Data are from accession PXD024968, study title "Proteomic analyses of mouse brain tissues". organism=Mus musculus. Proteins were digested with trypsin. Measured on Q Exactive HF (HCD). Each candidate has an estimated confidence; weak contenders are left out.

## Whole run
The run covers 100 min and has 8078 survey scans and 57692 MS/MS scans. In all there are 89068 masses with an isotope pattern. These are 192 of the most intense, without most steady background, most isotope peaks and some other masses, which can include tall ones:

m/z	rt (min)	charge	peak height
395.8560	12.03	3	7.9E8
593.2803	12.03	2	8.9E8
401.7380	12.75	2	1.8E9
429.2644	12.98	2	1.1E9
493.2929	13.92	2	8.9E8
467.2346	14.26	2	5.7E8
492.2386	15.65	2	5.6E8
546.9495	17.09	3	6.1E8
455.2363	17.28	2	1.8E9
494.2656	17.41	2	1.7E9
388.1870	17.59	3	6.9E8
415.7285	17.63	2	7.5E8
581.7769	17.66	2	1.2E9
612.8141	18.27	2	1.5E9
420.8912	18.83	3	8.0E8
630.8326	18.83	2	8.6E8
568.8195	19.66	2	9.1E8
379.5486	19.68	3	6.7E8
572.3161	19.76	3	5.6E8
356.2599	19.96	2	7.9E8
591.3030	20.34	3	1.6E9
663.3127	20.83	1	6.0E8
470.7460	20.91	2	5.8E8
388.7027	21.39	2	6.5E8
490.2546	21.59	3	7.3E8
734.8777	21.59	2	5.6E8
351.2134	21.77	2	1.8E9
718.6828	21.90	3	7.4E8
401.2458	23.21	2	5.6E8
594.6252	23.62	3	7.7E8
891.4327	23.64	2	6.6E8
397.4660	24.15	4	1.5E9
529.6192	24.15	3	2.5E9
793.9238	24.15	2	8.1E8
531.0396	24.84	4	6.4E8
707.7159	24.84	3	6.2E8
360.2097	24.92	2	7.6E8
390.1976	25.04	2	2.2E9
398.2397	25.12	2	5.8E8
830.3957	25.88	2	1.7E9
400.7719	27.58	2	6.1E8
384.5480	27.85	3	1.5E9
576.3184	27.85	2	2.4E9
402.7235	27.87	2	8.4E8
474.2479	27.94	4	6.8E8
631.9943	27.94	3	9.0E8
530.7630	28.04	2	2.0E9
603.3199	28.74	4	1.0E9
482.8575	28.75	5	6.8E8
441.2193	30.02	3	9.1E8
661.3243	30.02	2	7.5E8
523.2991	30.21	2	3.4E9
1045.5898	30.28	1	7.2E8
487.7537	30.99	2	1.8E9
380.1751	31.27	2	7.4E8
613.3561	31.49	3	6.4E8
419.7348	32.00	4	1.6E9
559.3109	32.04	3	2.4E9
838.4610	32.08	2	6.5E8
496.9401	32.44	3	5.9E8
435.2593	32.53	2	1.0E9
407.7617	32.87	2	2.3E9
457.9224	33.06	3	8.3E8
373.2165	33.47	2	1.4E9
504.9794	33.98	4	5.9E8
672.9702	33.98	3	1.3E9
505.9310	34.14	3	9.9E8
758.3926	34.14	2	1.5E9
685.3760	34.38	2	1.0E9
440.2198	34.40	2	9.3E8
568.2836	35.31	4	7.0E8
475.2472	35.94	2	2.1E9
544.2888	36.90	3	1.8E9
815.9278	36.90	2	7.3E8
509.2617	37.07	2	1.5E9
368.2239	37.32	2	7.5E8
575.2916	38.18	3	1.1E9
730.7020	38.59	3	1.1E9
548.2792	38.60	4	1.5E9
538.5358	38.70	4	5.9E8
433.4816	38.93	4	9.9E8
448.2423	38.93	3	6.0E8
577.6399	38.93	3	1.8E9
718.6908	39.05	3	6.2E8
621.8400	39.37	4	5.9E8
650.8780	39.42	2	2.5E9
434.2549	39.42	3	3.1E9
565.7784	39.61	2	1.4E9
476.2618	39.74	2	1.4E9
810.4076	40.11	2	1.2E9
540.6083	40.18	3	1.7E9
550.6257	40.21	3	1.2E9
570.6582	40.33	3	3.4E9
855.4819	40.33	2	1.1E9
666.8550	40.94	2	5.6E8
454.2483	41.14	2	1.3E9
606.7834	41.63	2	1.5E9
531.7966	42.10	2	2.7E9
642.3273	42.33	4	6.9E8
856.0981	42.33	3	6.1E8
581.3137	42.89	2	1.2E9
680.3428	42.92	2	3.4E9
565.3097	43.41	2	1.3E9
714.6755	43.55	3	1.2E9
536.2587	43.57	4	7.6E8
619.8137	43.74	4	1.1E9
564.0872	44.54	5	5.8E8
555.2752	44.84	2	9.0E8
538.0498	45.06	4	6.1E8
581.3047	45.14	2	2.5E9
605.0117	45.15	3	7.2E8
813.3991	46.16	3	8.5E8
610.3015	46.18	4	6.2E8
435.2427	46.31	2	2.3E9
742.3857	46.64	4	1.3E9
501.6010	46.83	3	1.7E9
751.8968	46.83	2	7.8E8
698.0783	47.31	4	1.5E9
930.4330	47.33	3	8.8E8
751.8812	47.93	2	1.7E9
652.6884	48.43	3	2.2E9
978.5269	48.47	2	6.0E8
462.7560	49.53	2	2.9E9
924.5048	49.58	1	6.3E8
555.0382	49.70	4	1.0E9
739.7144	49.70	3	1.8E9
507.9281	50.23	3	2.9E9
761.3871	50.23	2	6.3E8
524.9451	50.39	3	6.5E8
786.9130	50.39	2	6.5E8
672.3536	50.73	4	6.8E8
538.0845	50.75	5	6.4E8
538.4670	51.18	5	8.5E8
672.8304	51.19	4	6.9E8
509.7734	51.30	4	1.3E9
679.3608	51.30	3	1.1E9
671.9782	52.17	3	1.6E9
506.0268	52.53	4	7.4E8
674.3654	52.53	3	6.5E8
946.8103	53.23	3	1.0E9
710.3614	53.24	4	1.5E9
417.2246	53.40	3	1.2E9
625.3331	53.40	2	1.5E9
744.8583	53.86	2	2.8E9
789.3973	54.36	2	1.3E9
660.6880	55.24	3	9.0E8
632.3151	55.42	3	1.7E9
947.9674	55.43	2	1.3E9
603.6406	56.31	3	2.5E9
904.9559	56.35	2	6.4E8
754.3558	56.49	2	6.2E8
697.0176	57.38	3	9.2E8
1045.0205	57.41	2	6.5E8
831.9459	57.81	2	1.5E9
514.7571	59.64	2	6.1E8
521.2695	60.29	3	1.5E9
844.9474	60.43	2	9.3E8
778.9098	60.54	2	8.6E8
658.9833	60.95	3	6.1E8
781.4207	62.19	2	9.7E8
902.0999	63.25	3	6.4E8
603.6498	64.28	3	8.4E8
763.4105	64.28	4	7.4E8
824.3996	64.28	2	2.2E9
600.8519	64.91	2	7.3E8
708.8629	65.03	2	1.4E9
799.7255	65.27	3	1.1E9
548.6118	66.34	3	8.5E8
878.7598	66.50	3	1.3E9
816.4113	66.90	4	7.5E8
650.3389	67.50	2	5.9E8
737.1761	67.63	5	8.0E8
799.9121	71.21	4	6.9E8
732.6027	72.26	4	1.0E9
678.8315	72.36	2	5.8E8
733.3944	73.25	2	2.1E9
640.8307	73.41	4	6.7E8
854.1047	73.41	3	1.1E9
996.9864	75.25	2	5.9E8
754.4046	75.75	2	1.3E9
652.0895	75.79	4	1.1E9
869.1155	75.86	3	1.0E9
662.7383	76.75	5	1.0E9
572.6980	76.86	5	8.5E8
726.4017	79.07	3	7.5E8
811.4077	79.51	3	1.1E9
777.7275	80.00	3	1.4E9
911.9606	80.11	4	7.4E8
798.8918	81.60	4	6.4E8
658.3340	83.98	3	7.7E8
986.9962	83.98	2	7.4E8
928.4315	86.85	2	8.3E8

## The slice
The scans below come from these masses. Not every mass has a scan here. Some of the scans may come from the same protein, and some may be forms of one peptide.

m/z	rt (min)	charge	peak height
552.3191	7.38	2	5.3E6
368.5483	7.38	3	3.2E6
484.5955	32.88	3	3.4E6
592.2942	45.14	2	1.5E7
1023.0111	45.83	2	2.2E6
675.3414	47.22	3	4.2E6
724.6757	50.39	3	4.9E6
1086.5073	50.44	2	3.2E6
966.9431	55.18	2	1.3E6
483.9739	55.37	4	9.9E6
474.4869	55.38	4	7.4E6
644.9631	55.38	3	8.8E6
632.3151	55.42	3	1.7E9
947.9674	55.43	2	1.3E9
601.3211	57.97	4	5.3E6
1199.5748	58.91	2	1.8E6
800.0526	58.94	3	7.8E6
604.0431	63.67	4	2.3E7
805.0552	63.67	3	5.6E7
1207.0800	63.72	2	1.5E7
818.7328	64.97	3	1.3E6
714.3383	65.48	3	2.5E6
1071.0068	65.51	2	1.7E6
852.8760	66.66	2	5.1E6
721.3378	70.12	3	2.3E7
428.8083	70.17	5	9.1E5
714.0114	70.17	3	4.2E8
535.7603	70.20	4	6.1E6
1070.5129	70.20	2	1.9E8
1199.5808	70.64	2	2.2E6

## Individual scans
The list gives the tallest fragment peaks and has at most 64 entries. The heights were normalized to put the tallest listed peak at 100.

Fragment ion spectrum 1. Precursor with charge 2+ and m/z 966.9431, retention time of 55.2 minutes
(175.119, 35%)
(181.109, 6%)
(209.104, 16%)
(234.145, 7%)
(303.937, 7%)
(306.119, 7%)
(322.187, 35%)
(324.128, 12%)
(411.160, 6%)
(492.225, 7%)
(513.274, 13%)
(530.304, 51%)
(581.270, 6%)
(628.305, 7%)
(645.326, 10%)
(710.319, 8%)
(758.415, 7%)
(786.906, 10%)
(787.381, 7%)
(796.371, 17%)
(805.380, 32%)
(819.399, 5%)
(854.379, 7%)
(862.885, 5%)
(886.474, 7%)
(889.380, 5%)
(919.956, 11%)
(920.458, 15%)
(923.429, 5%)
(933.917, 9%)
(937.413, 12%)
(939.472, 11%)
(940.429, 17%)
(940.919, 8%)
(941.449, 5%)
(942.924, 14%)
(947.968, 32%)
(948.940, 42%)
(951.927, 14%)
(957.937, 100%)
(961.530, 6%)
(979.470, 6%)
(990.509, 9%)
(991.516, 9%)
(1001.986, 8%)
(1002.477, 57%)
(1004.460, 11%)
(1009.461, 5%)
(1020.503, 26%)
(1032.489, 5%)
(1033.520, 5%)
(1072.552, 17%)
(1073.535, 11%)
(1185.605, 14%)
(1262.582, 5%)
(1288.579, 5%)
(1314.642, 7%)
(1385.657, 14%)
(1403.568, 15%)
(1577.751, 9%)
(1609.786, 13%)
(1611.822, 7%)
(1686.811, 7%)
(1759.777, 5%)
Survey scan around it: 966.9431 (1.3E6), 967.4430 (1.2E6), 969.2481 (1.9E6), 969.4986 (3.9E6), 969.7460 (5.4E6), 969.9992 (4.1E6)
Best candidate: HADSVAELGEQIDNLQR with a potassium ion in place of a proton (+37.956 Da); the site is not settled
Certainty: 0.90
Alternative assignments: none close
From: Myosin-4 (Myh4, Q5SX39) (or a close relative)
What each peak is: {"precursor-H2O(2+)": 957.937, "y4": 530.304, "y1": 175.119, "y14(2+)": 805.380, "y9": 1072.552, "y14-H2O(2+)": 796.371, "b2": 209.104, "b13": 1403.568, "y10": 1185.605, "y4-NH3": 513.274, "y14": 1609.786, "b3": 324.128, "y5": 645.326, "b5-H2O": 492.225, "y5-NH3": 628.305, "y15-NH3(2+)": 854.379, "b3-H2O": 306.119, "y7": 886.474, "y6": 758.415, "b6": 581.270, "a2": 181.109, "b4": 411.160, "b12": 1288.579, "y15(2+)": 862.885}

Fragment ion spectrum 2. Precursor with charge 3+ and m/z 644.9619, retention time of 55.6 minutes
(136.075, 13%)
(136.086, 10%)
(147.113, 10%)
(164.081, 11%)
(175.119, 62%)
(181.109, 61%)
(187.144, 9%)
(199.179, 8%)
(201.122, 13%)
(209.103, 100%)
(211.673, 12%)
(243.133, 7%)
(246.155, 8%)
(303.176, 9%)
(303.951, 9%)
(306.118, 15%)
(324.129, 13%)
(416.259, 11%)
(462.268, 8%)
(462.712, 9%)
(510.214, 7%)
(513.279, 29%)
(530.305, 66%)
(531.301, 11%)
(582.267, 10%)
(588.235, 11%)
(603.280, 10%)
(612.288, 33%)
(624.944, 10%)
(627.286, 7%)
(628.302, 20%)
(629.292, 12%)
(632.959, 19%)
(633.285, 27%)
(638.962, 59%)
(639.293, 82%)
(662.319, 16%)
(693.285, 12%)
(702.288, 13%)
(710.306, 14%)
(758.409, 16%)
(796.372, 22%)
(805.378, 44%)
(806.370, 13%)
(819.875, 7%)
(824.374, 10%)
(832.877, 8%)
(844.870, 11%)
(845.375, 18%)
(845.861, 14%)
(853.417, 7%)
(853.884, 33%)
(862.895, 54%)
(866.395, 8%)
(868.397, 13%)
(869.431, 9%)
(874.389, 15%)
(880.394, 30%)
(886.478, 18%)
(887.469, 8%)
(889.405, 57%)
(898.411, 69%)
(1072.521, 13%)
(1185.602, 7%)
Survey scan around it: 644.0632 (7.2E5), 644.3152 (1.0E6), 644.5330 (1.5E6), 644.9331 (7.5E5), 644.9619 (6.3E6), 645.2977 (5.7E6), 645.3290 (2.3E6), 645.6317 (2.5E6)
The same neutral mass as scan 1, at another charge and at about the same time. A modification may sit on another residue here, which would move the fragments between the two sites. The peaks in common include scan 1's b3, y1, y4, y6, y7, y10, y14(2+) and y15(2+).
Best candidate: HADSVAELGEQIDNLQR + a calcium ion in place of two protons (+37.947 Da) (site open)
Certainty: 0.90
Alternative assignments: none close
From: Myosin-4 (Myh4, Q5SX39) (or a close relative)
What each peak is: {"b2": 209.103, "precursor-NH3(3+)": 639.293, "y16(2+)": 898.411, "y4": 530.305, "y1": 175.119, "a2": 181.109, "precursor-H2O(3+)": 638.962, "y16-H2O(2+)": 889.405, "y15(2+)": 862.895, "y14(2+)": 805.378, "y15-H2O(2+)": 853.884, "y4-NH3": 513.279, "y14-H2O(2+)": 796.372, "y5-NH3": 628.302, "y7": 886.478, "y6": 758.409, "b3-H2O": 306.118, "b3": 324.129, "b13(2+)": 702.288, "y9": 1072.521, "b13-H2O(2+)": 693.285, "b11(2+)": 588.235, "y3": 416.259, "y2": 303.176, "y7-NH3": 869.431, "y10": 1185.602}

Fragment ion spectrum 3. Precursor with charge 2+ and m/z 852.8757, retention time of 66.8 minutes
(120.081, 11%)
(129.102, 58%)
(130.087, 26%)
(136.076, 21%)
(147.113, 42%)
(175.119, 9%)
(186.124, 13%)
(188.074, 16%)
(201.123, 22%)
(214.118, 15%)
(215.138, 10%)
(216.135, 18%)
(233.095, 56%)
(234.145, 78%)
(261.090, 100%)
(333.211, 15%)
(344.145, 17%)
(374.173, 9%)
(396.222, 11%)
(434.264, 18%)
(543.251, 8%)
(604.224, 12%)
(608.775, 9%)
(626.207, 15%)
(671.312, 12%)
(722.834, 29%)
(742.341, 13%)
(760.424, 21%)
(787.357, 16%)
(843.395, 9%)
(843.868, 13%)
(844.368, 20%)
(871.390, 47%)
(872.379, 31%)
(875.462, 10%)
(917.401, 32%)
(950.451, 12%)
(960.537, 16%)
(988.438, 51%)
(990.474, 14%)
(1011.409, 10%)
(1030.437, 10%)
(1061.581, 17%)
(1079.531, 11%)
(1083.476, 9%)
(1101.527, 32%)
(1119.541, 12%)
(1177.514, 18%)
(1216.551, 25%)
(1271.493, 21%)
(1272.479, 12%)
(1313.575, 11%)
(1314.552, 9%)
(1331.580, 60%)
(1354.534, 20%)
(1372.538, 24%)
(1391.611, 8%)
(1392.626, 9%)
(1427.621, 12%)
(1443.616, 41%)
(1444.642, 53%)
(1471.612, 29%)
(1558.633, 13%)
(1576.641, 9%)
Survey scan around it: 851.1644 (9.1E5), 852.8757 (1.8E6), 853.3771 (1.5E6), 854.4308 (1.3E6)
Best candidate: no confident match

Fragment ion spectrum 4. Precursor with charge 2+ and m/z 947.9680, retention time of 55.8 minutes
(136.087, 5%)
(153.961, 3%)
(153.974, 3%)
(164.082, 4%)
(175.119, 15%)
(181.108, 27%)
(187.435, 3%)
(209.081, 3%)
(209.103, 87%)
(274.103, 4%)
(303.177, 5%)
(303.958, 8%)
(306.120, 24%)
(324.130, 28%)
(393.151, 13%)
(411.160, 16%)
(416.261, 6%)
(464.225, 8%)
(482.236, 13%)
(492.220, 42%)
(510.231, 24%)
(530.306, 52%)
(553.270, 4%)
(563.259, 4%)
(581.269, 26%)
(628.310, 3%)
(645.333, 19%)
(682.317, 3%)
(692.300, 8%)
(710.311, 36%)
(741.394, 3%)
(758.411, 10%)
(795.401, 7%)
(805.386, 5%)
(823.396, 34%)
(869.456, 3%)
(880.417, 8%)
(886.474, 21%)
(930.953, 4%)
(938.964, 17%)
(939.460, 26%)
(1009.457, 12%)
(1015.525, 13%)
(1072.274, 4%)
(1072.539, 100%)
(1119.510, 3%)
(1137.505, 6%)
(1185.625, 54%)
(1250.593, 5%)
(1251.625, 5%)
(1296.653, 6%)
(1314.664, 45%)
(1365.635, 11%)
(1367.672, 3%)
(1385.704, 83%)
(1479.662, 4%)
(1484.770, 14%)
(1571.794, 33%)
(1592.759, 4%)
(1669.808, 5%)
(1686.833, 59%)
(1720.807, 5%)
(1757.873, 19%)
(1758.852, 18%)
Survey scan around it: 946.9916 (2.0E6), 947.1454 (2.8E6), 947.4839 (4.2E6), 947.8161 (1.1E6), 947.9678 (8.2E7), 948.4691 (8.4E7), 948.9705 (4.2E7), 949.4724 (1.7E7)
Compared with scan 2, the neutral mass is about 37.94 Da lighter. Shared peaks include scan 2's y1, y2, y3, y4, y6, y7, y9 and y10.
Best candidate: HADSVAELGEQIDNLQR
Certainty: 0.99
Alternative assignments: none close
From: Myosin-4 (Myh4, Q5SX39) (or a close relative)
What each peak is: {"y9": 1072.539, "b2": 209.103, "y12": 1385.704, "y15": 1686.833, "y10": 1185.625, "y4": 530.306, "y11": 1314.664, "b5-H2O": 492.220, "b7": 710.311, "b8": 823.396, "y14": 1571.794, "b3": 324.130, "a2": 181.108, "precursor-NH3(2+)": 939.460, "b6": 581.269, "b5": 510.231, "b3-H2O": 306.120, "y7": 886.474, "y16": 1757.873, "y5": 645.333, "precursor-H2O(2+)": 938.964, "b4": 411.160, "y1": 175.119, "y13": 1484.770, "a5": 482.236, "y8": 1015.525, "b4-H2O": 393.151, "b10": 1009.457, "b13": 1365.635, "y6": 758.411, "b7-H2O": 692.300, "b9": 880.417, "a8": 795.401, "y11-H2O": 1296.653, "y3": 416.261, "b11": 1137.505, "b8-H2O": 805.386, "b12": 1250.593, "y15-NH3": 1669.808, "y2": 303.177, "b16": 1720.807, "b14": 1479.662, "b6-H2O": 563.259, "b15": 1592.759, "a6": 553.270, "ADS internal": 274.103, "a7": 682.317, "b11-H2O": 1119.510, "y6-NH3": 741.394, "y5-NH3": 628.310, "y7-NH3": 869.456}

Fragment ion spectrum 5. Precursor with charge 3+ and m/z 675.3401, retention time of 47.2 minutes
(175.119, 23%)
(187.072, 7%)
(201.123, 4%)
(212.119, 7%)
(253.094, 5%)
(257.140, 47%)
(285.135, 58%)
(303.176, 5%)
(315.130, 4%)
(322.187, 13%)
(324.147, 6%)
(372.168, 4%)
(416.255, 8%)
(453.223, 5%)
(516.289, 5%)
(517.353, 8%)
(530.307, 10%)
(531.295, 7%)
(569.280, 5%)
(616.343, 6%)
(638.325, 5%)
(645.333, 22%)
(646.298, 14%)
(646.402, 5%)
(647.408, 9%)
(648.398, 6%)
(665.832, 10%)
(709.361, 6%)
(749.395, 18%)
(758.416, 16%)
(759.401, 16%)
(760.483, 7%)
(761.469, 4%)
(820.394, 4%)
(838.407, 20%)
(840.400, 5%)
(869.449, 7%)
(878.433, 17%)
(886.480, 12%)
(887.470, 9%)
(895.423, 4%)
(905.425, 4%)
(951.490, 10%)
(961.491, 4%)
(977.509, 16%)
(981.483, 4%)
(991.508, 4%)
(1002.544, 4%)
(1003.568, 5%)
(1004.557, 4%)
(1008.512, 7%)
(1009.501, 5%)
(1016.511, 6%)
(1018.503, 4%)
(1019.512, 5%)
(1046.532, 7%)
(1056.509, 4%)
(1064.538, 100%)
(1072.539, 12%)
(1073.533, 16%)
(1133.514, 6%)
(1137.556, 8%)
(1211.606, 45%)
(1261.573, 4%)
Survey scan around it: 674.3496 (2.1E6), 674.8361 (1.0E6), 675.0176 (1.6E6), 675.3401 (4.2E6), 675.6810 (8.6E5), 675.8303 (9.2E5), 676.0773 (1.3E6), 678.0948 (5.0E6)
Compared with scan 4, this peptide measures about 129.08 Da heavier. Shared peaks include scan 4's y1, y2, y4, y5 and y6.
Best candidate: KHADSVAELGEQ[Deamidated]IDNLQR
Certainty: 0.90
Alternative assignments: KHADSVAELGEQIDNLQR via the M+1 peak 0.05
From: Myosin-4 (Myh4, Q5SX39) (or a close relative)
What each peak is under the best match: {"y4-NH3(2+)": 257.140, "y1": 175.119, "y5": 645.333, "b8": 838.407, "y6": 758.416, "y9": 1073.533, "y4": 530.307, "b9": 951.490, "y7": 887.470, "b11": 1137.556, "b10": 1008.512, "y7-H2O": 869.449, "b7": 709.361, "y8": 1016.511, "b11(2+)": 569.280, "y2": 303.176, "b6": 638.325, "b8-H2O": 820.394, "y9-NH3": 1056.509}

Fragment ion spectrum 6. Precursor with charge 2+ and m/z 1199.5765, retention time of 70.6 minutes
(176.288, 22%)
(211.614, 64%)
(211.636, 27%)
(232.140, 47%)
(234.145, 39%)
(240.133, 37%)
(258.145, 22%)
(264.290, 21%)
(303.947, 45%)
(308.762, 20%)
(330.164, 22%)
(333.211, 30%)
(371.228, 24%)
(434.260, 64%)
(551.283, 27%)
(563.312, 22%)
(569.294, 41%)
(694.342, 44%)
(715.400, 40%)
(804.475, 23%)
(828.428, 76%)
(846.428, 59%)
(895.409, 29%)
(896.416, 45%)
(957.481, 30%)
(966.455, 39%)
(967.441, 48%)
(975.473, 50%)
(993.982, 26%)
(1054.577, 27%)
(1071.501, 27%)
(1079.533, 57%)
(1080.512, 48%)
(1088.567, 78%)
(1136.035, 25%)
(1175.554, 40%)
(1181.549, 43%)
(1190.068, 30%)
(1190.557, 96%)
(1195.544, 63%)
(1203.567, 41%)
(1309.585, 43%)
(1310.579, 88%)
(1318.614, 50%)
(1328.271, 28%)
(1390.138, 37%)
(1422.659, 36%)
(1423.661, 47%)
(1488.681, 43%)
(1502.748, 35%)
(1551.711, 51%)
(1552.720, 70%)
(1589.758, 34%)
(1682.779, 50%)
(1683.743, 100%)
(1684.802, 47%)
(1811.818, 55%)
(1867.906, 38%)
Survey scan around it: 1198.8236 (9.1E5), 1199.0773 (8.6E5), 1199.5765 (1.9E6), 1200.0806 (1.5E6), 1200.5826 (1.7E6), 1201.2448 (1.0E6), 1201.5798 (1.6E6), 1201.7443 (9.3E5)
Best candidate: EKSELKMEIDDLASN[Deamidated]METVSK
Certainty: 0.95
Alternative assignments: none close
From: Myosin-4 (Myh4, Q5SX39)
What each peak is: {"y15": 1683.743, "precursor-H2O(2+)": 1190.557, "y12": 1310.579, "b9": 1088.567, "b7-H2O": 828.428, "y14": 1552.720, "y4": 434.260, "y11": 1195.544, "b7": 846.428, "y16": 1811.818, "b11": 1318.614, "b8": 975.473, "y10": 1080.512, "y9": 967.441, "y13": 1423.661, "y8": 896.416, "y6": 694.342, "b5-H2O": 569.294, "b6": 715.400, "y2": 234.145, "b2-H2O": 240.133, "b13": 1502.748, "b14": 1589.758, "y3": 333.211, "b8-H2O": 957.481, "ELK internal": 371.228, "b2": 258.145, "y5": 563.312, "SEL internal": 330.164}

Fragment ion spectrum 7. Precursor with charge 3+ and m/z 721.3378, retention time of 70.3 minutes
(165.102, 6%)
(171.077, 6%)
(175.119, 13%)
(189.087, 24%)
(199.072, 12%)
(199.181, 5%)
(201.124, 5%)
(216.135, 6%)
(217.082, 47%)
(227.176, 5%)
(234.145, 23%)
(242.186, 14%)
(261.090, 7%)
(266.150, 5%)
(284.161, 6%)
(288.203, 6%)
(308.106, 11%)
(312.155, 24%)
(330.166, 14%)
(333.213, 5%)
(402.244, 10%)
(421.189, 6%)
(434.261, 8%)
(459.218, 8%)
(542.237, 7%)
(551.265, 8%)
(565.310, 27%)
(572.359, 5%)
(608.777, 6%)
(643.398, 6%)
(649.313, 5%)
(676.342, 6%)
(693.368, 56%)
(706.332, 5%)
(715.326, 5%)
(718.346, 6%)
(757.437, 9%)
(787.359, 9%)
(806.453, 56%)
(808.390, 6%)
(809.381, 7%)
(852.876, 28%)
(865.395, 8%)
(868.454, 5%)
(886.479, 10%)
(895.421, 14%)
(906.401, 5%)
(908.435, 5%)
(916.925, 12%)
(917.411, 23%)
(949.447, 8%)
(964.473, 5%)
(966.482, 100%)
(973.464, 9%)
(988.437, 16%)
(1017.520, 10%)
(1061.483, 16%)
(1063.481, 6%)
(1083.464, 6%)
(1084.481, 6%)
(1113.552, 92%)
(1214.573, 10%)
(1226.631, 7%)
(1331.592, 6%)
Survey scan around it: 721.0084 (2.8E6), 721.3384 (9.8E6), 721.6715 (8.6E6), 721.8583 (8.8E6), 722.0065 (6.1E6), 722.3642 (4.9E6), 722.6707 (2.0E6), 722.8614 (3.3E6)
Best candidate: not identified

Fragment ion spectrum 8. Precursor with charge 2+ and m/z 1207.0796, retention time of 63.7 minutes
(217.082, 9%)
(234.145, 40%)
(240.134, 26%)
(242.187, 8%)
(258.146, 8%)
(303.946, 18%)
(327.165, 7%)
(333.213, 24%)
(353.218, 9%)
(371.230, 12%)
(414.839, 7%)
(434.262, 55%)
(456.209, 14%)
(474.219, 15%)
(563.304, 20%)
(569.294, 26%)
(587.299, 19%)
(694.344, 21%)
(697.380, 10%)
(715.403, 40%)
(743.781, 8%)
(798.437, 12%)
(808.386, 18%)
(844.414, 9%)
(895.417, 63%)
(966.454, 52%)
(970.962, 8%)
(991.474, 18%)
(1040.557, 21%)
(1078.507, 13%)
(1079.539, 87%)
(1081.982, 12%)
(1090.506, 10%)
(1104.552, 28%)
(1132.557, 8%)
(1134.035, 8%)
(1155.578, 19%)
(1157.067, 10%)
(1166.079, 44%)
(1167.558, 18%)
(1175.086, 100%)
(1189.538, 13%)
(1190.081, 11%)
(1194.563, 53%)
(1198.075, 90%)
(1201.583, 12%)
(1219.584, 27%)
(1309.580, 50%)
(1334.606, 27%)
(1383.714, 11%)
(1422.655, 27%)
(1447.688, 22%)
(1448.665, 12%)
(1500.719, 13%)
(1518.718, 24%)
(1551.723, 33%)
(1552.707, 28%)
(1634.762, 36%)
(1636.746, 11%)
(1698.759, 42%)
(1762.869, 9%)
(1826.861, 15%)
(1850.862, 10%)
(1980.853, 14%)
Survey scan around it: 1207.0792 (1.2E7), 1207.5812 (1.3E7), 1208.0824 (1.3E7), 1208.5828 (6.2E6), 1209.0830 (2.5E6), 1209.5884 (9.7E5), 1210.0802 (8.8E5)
Against scan 6, this peptide measures about 15.01 Da heavier. The peaks in common include scan 6's b2, b6, y2, y3, y4, y5 and y6. Shifted by that mass: that scan's y15 to 1698.759, y16 to 1826.861.
Best candidate: EKSELKM[Oxidation]EIDDLASNMETVSK
Certainty: 0.99
Alternative assignments: none close
From: Myosin-4 (Myh4, Q5SX39)
What each peak is: {"precursor-H2O(2+)": 1198.075, "y10": 1079.539, "y8": 895.417, "y4": 434.262, "y11": 1194.563, "y9": 966.454, "y12": 1309.580, "y15": 1698.759, "b6": 715.403, "y2": 234.145, "y15-CH4SO": 1634.762, "y14": 1551.723, "b9": 1104.552, "b11": 1334.606, "b10": 1219.584, "y13": 1422.655, "b2-H2O": 240.134, "b5-H2O": 569.294, "b13": 1518.718, "y3": 333.213, "b12": 1447.688, "y6": 694.344, "b9-CH4SO": 1040.557, "y5": 563.304, "b5": 587.299, "b8": 991.474, "y7": 808.386, "y16": 1826.861, "b4": 474.219, "b4-H2O": 456.209, "y19(2+)": 1078.507, "b13-H2O": 1500.719, "b7-CH4SO": 798.437, "ELK internal": 371.230, "b19-NH3(2+)": 1081.982, "b10-H2O": 1201.583, "b19(2+)": 1090.506, "b16": 1850.862, "b6-H2O": 697.380, "SE internal": 217.082, "b7-H2O": 844.414, "ELK-H2O internal": 353.218, "b2": 258.146, "b20(2+)": 1134.035, "LK internal": 242.187, "b3-H2O": 327.165}

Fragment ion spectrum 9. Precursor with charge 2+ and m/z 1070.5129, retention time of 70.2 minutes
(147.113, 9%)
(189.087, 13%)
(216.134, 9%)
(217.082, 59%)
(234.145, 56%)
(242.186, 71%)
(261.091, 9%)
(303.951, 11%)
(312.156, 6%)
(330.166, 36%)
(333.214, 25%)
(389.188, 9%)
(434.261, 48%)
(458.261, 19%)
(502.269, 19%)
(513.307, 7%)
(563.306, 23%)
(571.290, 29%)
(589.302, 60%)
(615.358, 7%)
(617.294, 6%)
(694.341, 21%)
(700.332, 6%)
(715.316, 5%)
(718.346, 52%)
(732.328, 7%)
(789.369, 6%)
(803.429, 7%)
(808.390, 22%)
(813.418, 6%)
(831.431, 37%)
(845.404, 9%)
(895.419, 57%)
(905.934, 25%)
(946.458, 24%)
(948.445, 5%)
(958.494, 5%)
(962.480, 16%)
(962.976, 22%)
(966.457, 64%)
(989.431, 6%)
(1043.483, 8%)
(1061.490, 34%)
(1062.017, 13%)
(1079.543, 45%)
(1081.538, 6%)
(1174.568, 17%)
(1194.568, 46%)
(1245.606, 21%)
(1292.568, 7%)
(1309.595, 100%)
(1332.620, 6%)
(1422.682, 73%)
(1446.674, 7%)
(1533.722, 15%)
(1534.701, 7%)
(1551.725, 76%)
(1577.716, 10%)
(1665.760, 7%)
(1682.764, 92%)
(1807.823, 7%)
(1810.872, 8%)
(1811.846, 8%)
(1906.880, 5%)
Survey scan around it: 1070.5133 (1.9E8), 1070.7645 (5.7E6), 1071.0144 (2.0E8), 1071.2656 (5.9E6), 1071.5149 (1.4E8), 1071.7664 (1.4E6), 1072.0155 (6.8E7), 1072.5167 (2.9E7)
Compared with scan 6, this peptide measures about 258.13 Da lighter. The peaks in common include scan 6's y2, y3, y4, y5 and y6.
Best candidate: SELKMEIDDLASNMETVSK
Certainty: 0.99
Alternative assignments: none close
From: Myosin-4 (Myh4, Q5SX39)
What each peak is: {"y12": 1309.595, "y15": 1682.764, "y14": 1551.725, "y13": 1422.682, "LK internal": 242.186, "y9": 966.457, "b5": 589.302, "b2": 217.082, "y8": 895.419, "y2": 234.145, "b6": 718.346, "y4": 434.261, "y11": 1194.568, "y10": 1079.543, "b7": 831.431, "b3": 330.166, "b9": 1061.490, "b5-H2O": 571.290, "y16(2+)": 905.934, "y3": 333.214, "b8": 946.458, "y5": 563.306, "y17(2+) iso1": 962.976, "y7": 808.390, "b11": 1245.606, "y6": 694.341, "b4": 458.261, "ELKM internal": 502.269, "b10": 1174.568, "y17(2+)": 962.480, "y14-H2O": 1533.722, "a2": 189.087, "b14": 1577.716, "y1": 147.113, "y2-H2O": 216.134, "ME internal": 261.091, "KME internal": 389.188, "y16": 1810.872, "y12-NH3": 1292.568, "a7": 803.429, "y14-NH3": 1534.701, "b16": 1807.823, "b13": 1446.674, "b6-H2O": 700.332, "b7-H2O": 813.418, "b14(2+)": 789.369, "b3-H2O": 312.156, "b17": 1906.880, "y9-H2O": 948.445}

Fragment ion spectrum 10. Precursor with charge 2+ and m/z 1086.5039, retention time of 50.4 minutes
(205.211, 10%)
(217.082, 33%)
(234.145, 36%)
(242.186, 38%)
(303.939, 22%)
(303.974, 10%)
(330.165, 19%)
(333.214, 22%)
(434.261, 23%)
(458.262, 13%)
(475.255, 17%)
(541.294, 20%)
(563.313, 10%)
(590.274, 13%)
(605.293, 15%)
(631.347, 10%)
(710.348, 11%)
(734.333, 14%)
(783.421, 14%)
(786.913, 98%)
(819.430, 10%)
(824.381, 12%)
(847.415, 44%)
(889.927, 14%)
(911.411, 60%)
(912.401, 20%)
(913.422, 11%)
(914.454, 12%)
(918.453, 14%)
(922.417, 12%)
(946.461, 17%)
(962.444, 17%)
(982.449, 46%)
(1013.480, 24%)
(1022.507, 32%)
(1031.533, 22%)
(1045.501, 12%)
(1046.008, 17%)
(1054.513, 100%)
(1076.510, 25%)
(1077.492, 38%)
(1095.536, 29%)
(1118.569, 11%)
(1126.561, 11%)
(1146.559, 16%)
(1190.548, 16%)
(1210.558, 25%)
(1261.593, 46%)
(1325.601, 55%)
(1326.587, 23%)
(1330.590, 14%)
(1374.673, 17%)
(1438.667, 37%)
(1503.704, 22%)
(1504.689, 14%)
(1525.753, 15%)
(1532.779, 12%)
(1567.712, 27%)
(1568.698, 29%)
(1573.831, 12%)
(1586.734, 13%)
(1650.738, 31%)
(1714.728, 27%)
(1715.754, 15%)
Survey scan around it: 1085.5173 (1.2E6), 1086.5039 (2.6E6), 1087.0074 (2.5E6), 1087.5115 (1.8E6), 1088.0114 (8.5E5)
Relative to scan 9, the neutral mass is about 31.98 Da heavier. Shared peaks include that scan's b2, b3, b4, y2, y3, y4 and y5. Shifted by that mass: that scan's y15 to 1714.728.
Best candidate: SELKM[Oxidation]EIDDLASNM[Oxidation]ETVSK
Certainty: 0.99
Alternative assignments: none close
From: Myosin-4 (Myh4, Q5SX39)
What each peak is: {"y8": 911.411, "y12": 1325.601, "y9": 982.449, "b11": 1261.593, "b7": 847.415, "LK internal": 242.186, "b9": 1077.492, "y13": 1438.667, "y2": 234.145, "b2": 217.082, "y10": 1095.536, "y15": 1714.728, "y14": 1567.712, "y11": 1210.558, "b9-CH4SO": 1013.480, "y4": 434.261, "y3": 333.214, "y10-CH4SO": 1031.533, "b5-CH4SO": 541.294, "b3": 330.165, "b8": 962.444, "y13-CH4SO": 1374.673, "y11-CH4SO": 1146.559, "b10": 1190.548, "b5": 605.293, "y9-CH4SO": 918.453, "b7-CH4SO": 783.421, "b6": 734.333, "b4": 458.262, "y7": 824.381, "y6": 710.348, "b10-CH4SO": 1126.561, "y16-NH3(2+)": 913.422, "a7": 819.430, "y5": 563.313}

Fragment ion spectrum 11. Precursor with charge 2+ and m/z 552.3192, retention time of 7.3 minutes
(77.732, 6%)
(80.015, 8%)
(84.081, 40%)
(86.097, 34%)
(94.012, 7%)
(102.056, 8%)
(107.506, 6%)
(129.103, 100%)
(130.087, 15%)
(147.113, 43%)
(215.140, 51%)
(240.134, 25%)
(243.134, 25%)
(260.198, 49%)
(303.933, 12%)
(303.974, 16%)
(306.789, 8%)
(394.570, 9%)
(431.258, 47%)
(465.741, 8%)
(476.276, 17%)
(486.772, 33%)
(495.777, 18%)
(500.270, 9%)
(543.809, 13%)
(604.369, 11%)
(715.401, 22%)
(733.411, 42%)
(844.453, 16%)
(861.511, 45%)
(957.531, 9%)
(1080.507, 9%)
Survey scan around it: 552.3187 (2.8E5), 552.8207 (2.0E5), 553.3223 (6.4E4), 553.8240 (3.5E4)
Best candidate: LEKEKSELK
Certainty: 0.99
Alternative assignments: none close
From: Myosin-4 (Myh4, Q5SX39) (or a close relative)
What each peak is: {"y1-H2O": 129.103, "a2": 215.140, "y2": 260.198, "y7(2+)": 431.258, "y7": 861.511, "y1": 147.113, "y6": 733.411, "imm(K-NH3)": 84.081, "imm(L/I)": 86.097, "y8-H2O(2+)": 486.772, "b2": 243.134, "b6": 715.401, "y8(2+)": 495.777, "y4": 476.276, "b7": 844.453, "y1-NH3": 130.087, "precursor-NH3(2+)": 543.809, "y5": 604.369, "b4": 500.270, "b8": 957.531, "imm(E)": 102.056}

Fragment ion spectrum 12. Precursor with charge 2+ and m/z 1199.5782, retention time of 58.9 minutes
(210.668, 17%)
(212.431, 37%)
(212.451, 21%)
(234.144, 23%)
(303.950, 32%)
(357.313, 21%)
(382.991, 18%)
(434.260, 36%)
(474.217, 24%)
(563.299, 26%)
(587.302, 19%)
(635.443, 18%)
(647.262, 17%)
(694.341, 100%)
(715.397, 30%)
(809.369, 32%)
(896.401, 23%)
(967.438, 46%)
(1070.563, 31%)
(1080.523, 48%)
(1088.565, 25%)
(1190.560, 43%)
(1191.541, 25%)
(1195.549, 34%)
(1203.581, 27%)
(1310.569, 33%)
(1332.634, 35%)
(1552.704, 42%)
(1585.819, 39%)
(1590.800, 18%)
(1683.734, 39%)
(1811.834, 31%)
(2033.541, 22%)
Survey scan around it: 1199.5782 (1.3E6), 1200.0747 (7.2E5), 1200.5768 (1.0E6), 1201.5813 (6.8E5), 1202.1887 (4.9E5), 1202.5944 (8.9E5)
Same precursor as scan 6, but 12 min earlier. Shared peaks include that scan's y8, y9, y10, y11, y12, y14, y15 and y16.
Best candidate: EKSELKMEIDDLASN[Deamidated]METVSK
Certainty: 0.99
Alternative assignments: none close
From: Myosin-4 (Myh4, Q5SX39)
What each peak is: {"y6": 694.341, "y10": 1080.523, "y9": 967.438, "precursor-H2O(2+)": 1190.560, "y14": 1552.704, "y15": 1683.734, "y4": 434.260, "y11": 1195.549, "y12": 1310.569, "y7": 809.369, "y16": 1811.834, "b9-H2O": 1070.563, "b6": 715.397, "b10": 1203.581, "y5": 563.299, "b9": 1088.565, "b4": 474.217, "y2": 234.144, "y8": 896.401, "b5": 587.302}

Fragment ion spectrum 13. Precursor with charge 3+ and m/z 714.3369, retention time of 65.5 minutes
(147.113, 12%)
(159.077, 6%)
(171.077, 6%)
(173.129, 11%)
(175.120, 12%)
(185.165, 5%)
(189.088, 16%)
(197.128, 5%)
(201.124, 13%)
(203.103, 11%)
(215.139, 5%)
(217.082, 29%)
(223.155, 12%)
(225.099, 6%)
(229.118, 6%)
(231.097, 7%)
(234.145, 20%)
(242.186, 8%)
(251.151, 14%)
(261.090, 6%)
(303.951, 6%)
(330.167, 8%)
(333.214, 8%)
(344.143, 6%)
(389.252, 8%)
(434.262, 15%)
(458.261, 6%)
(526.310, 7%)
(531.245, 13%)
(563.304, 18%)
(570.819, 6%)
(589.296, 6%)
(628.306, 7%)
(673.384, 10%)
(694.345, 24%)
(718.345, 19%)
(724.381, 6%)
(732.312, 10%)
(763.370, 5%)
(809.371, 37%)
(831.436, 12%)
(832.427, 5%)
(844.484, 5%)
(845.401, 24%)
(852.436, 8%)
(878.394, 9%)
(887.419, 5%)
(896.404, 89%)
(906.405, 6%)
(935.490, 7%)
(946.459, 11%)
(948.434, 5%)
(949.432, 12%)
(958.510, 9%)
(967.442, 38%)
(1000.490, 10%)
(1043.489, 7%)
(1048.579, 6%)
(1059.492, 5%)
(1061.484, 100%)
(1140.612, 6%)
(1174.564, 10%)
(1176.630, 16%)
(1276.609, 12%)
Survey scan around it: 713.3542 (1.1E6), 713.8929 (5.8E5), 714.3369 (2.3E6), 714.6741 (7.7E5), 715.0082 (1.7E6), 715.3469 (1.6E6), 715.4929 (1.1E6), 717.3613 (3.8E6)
Relative to scan 9, this peptide measures about 0.98 Da heavier. Shared peaks include that scan's b9, b10, y1, y2, y3, y4, y5 and y6. Moved by the same mass: scan 9's y7 to 809.371, y8 to 896.404, y9 to 967.442.
Best candidate: SELKMEIDDLASN[Deamidated]METVSK
Certainty: 0.99
Alternative assignments: none close
From: Myosin-4 (Myh4, Q5SX39)
What each peak is: {"b9": 1061.484, "y8": 896.404, "y9": 967.442, "y7": 809.371, "b2": 217.082, "y6": 694.345, "y2": 234.145, "b6": 718.345, "y5": 563.304, "a2": 189.088, "y4": 434.262, "TV internal": 201.124, "b9(2+)": 531.245, "y9-H2O": 949.432, "b7": 831.436, "y1": 147.113, "ET-CO internal": 203.103, "TV-CO internal": 173.129, "b8": 946.459, "b10": 1174.564, "y8-H2O": 878.394, "b3": 330.167, "y3": 333.214, "LK internal": 242.186, "ET internal": 231.097, "ID internal": 229.118, "ME internal": 261.090, "IDD internal": 344.143, "AS internal": 159.077, "b4": 458.261}

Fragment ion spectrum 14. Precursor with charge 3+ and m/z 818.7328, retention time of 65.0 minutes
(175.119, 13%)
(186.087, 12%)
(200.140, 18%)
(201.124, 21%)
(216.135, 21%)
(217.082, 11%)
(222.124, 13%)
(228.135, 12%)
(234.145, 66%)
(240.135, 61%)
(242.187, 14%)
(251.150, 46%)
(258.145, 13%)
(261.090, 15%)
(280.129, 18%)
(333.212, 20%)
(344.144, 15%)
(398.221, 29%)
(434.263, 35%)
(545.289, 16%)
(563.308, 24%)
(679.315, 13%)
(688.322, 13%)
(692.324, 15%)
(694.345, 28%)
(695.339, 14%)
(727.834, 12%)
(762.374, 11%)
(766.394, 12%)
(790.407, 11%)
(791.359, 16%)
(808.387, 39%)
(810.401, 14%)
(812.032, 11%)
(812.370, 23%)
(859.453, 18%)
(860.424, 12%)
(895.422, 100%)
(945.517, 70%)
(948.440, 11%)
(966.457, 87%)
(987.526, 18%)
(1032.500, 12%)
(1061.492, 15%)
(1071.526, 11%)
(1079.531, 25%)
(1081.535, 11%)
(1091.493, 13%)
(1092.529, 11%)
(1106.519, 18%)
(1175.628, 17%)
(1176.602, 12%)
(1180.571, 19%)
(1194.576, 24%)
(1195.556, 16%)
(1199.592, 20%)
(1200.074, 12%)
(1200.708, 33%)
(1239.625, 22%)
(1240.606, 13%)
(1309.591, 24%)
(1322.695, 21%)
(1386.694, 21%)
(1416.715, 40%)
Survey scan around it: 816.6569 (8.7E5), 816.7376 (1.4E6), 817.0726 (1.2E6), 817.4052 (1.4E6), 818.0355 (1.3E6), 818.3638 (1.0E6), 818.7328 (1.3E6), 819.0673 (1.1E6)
Relative to scan 8, this peptide measures about 41.03 Da heavier. Recurring here: scan 8's y5, y6, y7, y8, y9, y10, y11 and y12. Moved by the same mass: that scan's b8 to 1032.500.
Best candidate: EKSELK[Carbamidomethyl]MEIDDLASNMETVSK
Certainty: 0.50
Alternative assignments: EKSELKM[Carbamidomethyl]EIDDLASNMETVSK 0.10; EKSE[Carbamidomethyl]LKMEIDDLASNMETVSK 0.05; EKSELKME[Carbamidomethyl]IDDLASNMETVSK 0.05
Positional isomers that this scan does not fully resolve.
From: Myosin-4 (Myh4, Q5SX39), if the peptide is right
What each peak is under the best match: {"y8": 895.422, "y9": 966.457, "y2": 234.145, "b2-H2O": 240.135, "y7": 808.387, "y4": 434.263, "y6": 694.345, "y10": 1079.531, "y11": 1194.576, "y5": 563.308, "y12": 1309.591, "y2-H2O": 216.135, "TV internal": 201.124, "y3": 333.212, "y5-H2O": 545.289, "y7-NH3": 791.359, "IDD internal": 344.144, "b18(2+)": 1061.492, "ME internal": 261.090, "b2": 258.145, "b11(2+)": 688.322, "b11-H2O(2+)": 679.315, "b8": 1032.500, "SE internal": 217.082, "y9-H2O": 948.440}

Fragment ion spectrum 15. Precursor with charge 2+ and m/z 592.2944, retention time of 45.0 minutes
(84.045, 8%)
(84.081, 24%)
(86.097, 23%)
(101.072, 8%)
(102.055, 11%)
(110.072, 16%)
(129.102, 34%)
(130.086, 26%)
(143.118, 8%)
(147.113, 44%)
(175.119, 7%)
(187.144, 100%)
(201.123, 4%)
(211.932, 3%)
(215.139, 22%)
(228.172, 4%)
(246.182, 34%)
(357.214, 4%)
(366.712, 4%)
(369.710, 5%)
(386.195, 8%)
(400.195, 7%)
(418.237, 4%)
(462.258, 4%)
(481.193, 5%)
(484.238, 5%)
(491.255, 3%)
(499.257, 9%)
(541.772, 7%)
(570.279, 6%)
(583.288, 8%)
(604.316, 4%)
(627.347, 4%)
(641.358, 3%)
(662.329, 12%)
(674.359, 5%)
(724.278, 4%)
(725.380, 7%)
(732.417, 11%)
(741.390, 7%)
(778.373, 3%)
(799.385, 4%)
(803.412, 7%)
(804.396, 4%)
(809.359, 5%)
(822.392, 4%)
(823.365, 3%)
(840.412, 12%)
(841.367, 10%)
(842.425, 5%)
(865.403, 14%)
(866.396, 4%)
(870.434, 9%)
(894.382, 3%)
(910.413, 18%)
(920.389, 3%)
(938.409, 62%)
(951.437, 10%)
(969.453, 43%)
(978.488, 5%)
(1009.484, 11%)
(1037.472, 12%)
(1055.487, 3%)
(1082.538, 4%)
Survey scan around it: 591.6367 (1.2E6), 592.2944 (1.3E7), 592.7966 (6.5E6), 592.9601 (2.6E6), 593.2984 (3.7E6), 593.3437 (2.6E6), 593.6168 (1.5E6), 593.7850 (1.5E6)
Best candidate: TLEDQLSEVK with a sodium ion in place of a proton (+21.982 Da); the site is not settled
Certainty: 0.90
Alternative assignments: none close
From: Myosin-4 (Myh4, Q5SX39)
What each peak is: {"a2": 187.144, "b8": 938.409, "y1": 147.113, "y8": 969.453, "y2": 246.182, "y1-H2O": 129.102, "y1-NH3": 130.086, "imm(K-NH3)": 84.081, "imm(L/I)": 86.097, "b2": 215.139, "a8": 910.413, "y7": 840.412, "b9": 1037.472, "imm(E)": 102.055, "a9": 1009.484, "y8-H2O": 951.437, "imm(E-H2O)": 84.045, "precursor-H2O(2+)": 583.288, "imm(Q)": 101.072, "y9(2+)": 541.772, "y6": 725.380, "y4": 484.238, "LS internal": 201.123, "y9": 1082.538, "y2-H2O": 228.172, "y7-H2O": 822.392}

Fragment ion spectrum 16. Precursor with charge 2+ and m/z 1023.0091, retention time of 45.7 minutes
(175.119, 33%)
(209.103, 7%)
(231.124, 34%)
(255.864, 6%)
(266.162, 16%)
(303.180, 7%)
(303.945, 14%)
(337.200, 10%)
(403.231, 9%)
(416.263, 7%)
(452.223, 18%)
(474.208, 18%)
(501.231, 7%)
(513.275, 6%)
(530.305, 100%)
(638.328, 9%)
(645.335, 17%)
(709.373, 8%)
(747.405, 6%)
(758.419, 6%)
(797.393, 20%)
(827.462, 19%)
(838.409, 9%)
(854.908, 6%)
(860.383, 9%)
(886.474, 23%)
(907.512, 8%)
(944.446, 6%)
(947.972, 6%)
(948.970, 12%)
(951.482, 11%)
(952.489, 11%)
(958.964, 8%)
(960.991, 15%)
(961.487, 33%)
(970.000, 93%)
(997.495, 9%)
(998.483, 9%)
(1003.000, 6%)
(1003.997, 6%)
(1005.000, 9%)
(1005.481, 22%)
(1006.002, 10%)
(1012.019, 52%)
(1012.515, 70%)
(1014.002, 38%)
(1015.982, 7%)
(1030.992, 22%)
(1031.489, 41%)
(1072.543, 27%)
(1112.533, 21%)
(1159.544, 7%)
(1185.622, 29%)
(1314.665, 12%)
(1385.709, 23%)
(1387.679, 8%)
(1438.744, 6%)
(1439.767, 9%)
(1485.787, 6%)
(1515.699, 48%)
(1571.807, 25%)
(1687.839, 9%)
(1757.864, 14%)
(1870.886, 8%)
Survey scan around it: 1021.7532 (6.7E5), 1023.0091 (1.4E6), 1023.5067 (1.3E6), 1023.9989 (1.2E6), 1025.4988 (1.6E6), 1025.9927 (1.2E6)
Against scan 5, the neutral mass is about 21.01 Da heavier. Shared peaks include that scan's y1, y2, y4, y5 and y6.
Best candidate: KHADSVAELGEQIDNLQR + a sodium ion in place of a proton (+21.982 Da) (site open)
Certainty: 0.90
Alternative assignments: none close
From: Myosin-4 (Myh4, Q5SX39) (or a close relative)
What each peak is: {"y4": 530.305, "b14": 1515.699, "precursor-H2O(2+)": 1014.002, "y1": 175.119, "y10": 1185.622, "y9": 1072.543, "y14": 1571.807, "y7": 886.474, "y12": 1385.709, "b4": 474.208, "y5": 645.335, "b2": 266.162, "y11": 1314.665, "b3": 337.200, "b8": 860.383, "y8-NH3": 998.483, "y8-H2O": 997.495, "b17": 1870.886, "y17(2+)": 958.964, "b11": 1159.544, "y2": 303.180, "y3": 416.263, "HA internal": 209.103, "y15(2+)": 854.908, "y4-NH3": 513.275, "y6": 758.419}

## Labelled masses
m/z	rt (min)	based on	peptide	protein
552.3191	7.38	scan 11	LEKEKSELK	Myh4 (or a close relative)
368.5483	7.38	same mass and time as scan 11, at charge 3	LEKEKSELK	Myh4 (or a close relative)
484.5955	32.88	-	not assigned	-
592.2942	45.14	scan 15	TLEDQLSEVK + a sodium ion in place of a proton (+21.982 Da) (site open)	Myh4
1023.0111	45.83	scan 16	KHADSVAELGEQIDNLQR and a sodium ion in place of a proton (+21.982 Da), position not fixed by the fragments	Myh4 (or a close relative)
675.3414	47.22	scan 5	KHADSVAELGEQ[Deamidated]IDNLQR (modification uncertain)	Myh4 (or a close relative)
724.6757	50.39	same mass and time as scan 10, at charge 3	SELKM[Oxidation]EIDDLASNM[Oxidation]ETVSK	Myh4
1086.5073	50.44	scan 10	SELKM[Oxidation]EIDDLASNM[Oxidation]ETVSK	Myh4
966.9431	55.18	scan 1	HADSVAELGEQIDNLQR plus a potassium ion in place of a proton (+37.956 Da), site not determined	Myh4 (or a close relative)
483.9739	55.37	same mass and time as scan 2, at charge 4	HADSVAELGEQIDNLQR + a calcium ion in place of two protons (+37.947 Da) (site open)	Myh4 (or a close relative)
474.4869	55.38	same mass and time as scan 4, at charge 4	HADSVAELGEQIDNLQR	Myh4 (or a close relative)
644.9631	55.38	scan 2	HADSVAELGEQIDNLQR, carrying a calcium ion in place of two protons (+37.947 Da) at an undetermined site	Myh4 (or a close relative)
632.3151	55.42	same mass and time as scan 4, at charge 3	HADSVAELGEQIDNLQR	Myh4 (or a close relative)
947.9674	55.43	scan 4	HADSVAELGEQIDNLQR	Myh4 (or a close relative)
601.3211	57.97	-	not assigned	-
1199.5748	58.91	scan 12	EKSELKMEIDDLASN[Deamidated]METVSK	Myh4
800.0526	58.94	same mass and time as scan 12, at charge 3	EKSELKMEIDDLASN[Deamidated]METVSK	Myh4
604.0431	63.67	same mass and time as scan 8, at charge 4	EKSELKM[Oxidation]EIDDLASNMETVSK	Myh4
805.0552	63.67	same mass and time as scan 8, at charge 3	EKSELKM[Oxidation]EIDDLASNMETVSK	Myh4
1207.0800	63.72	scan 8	EKSELKM[Oxidation]EIDDLASNMETVSK	Myh4
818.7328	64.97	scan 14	EKSELK[Carbamidomethyl]MEIDDLASNMETVSK (uncertain)	Myh4, if the peptide is right
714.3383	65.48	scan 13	SELKMEIDDLASN[Deamidated]METVSK	Myh4
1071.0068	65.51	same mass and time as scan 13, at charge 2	SELKMEIDDLASN[Deamidated]METVSK	Myh4
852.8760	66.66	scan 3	not assigned	-
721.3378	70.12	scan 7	not assigned	-
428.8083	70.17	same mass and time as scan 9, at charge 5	SELKMEIDDLASNMETVSK	Myh4
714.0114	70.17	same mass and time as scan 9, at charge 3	SELKMEIDDLASNMETVSK	Myh4
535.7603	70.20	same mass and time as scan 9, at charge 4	SELKMEIDDLASNMETVSK	Myh4
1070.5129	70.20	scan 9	SELKMEIDDLASNMETVSK	Myh4
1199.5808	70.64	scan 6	EKSELKMEIDDLASN[Deamidated]METVSK	Myh4

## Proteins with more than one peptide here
- Scans 1, 2, 4, 5, 6, 8, 9, 10, 11, 12, 13, 15 and 16: 6 peptides of Myosin-4 (Myh4, Q5SX39). These scans cover residues 1199-1216, 1221-1244 and 1255-1264 of its 1939 residues. 3 of the peptides could also come from a close relative. Scan 14 may belong here too.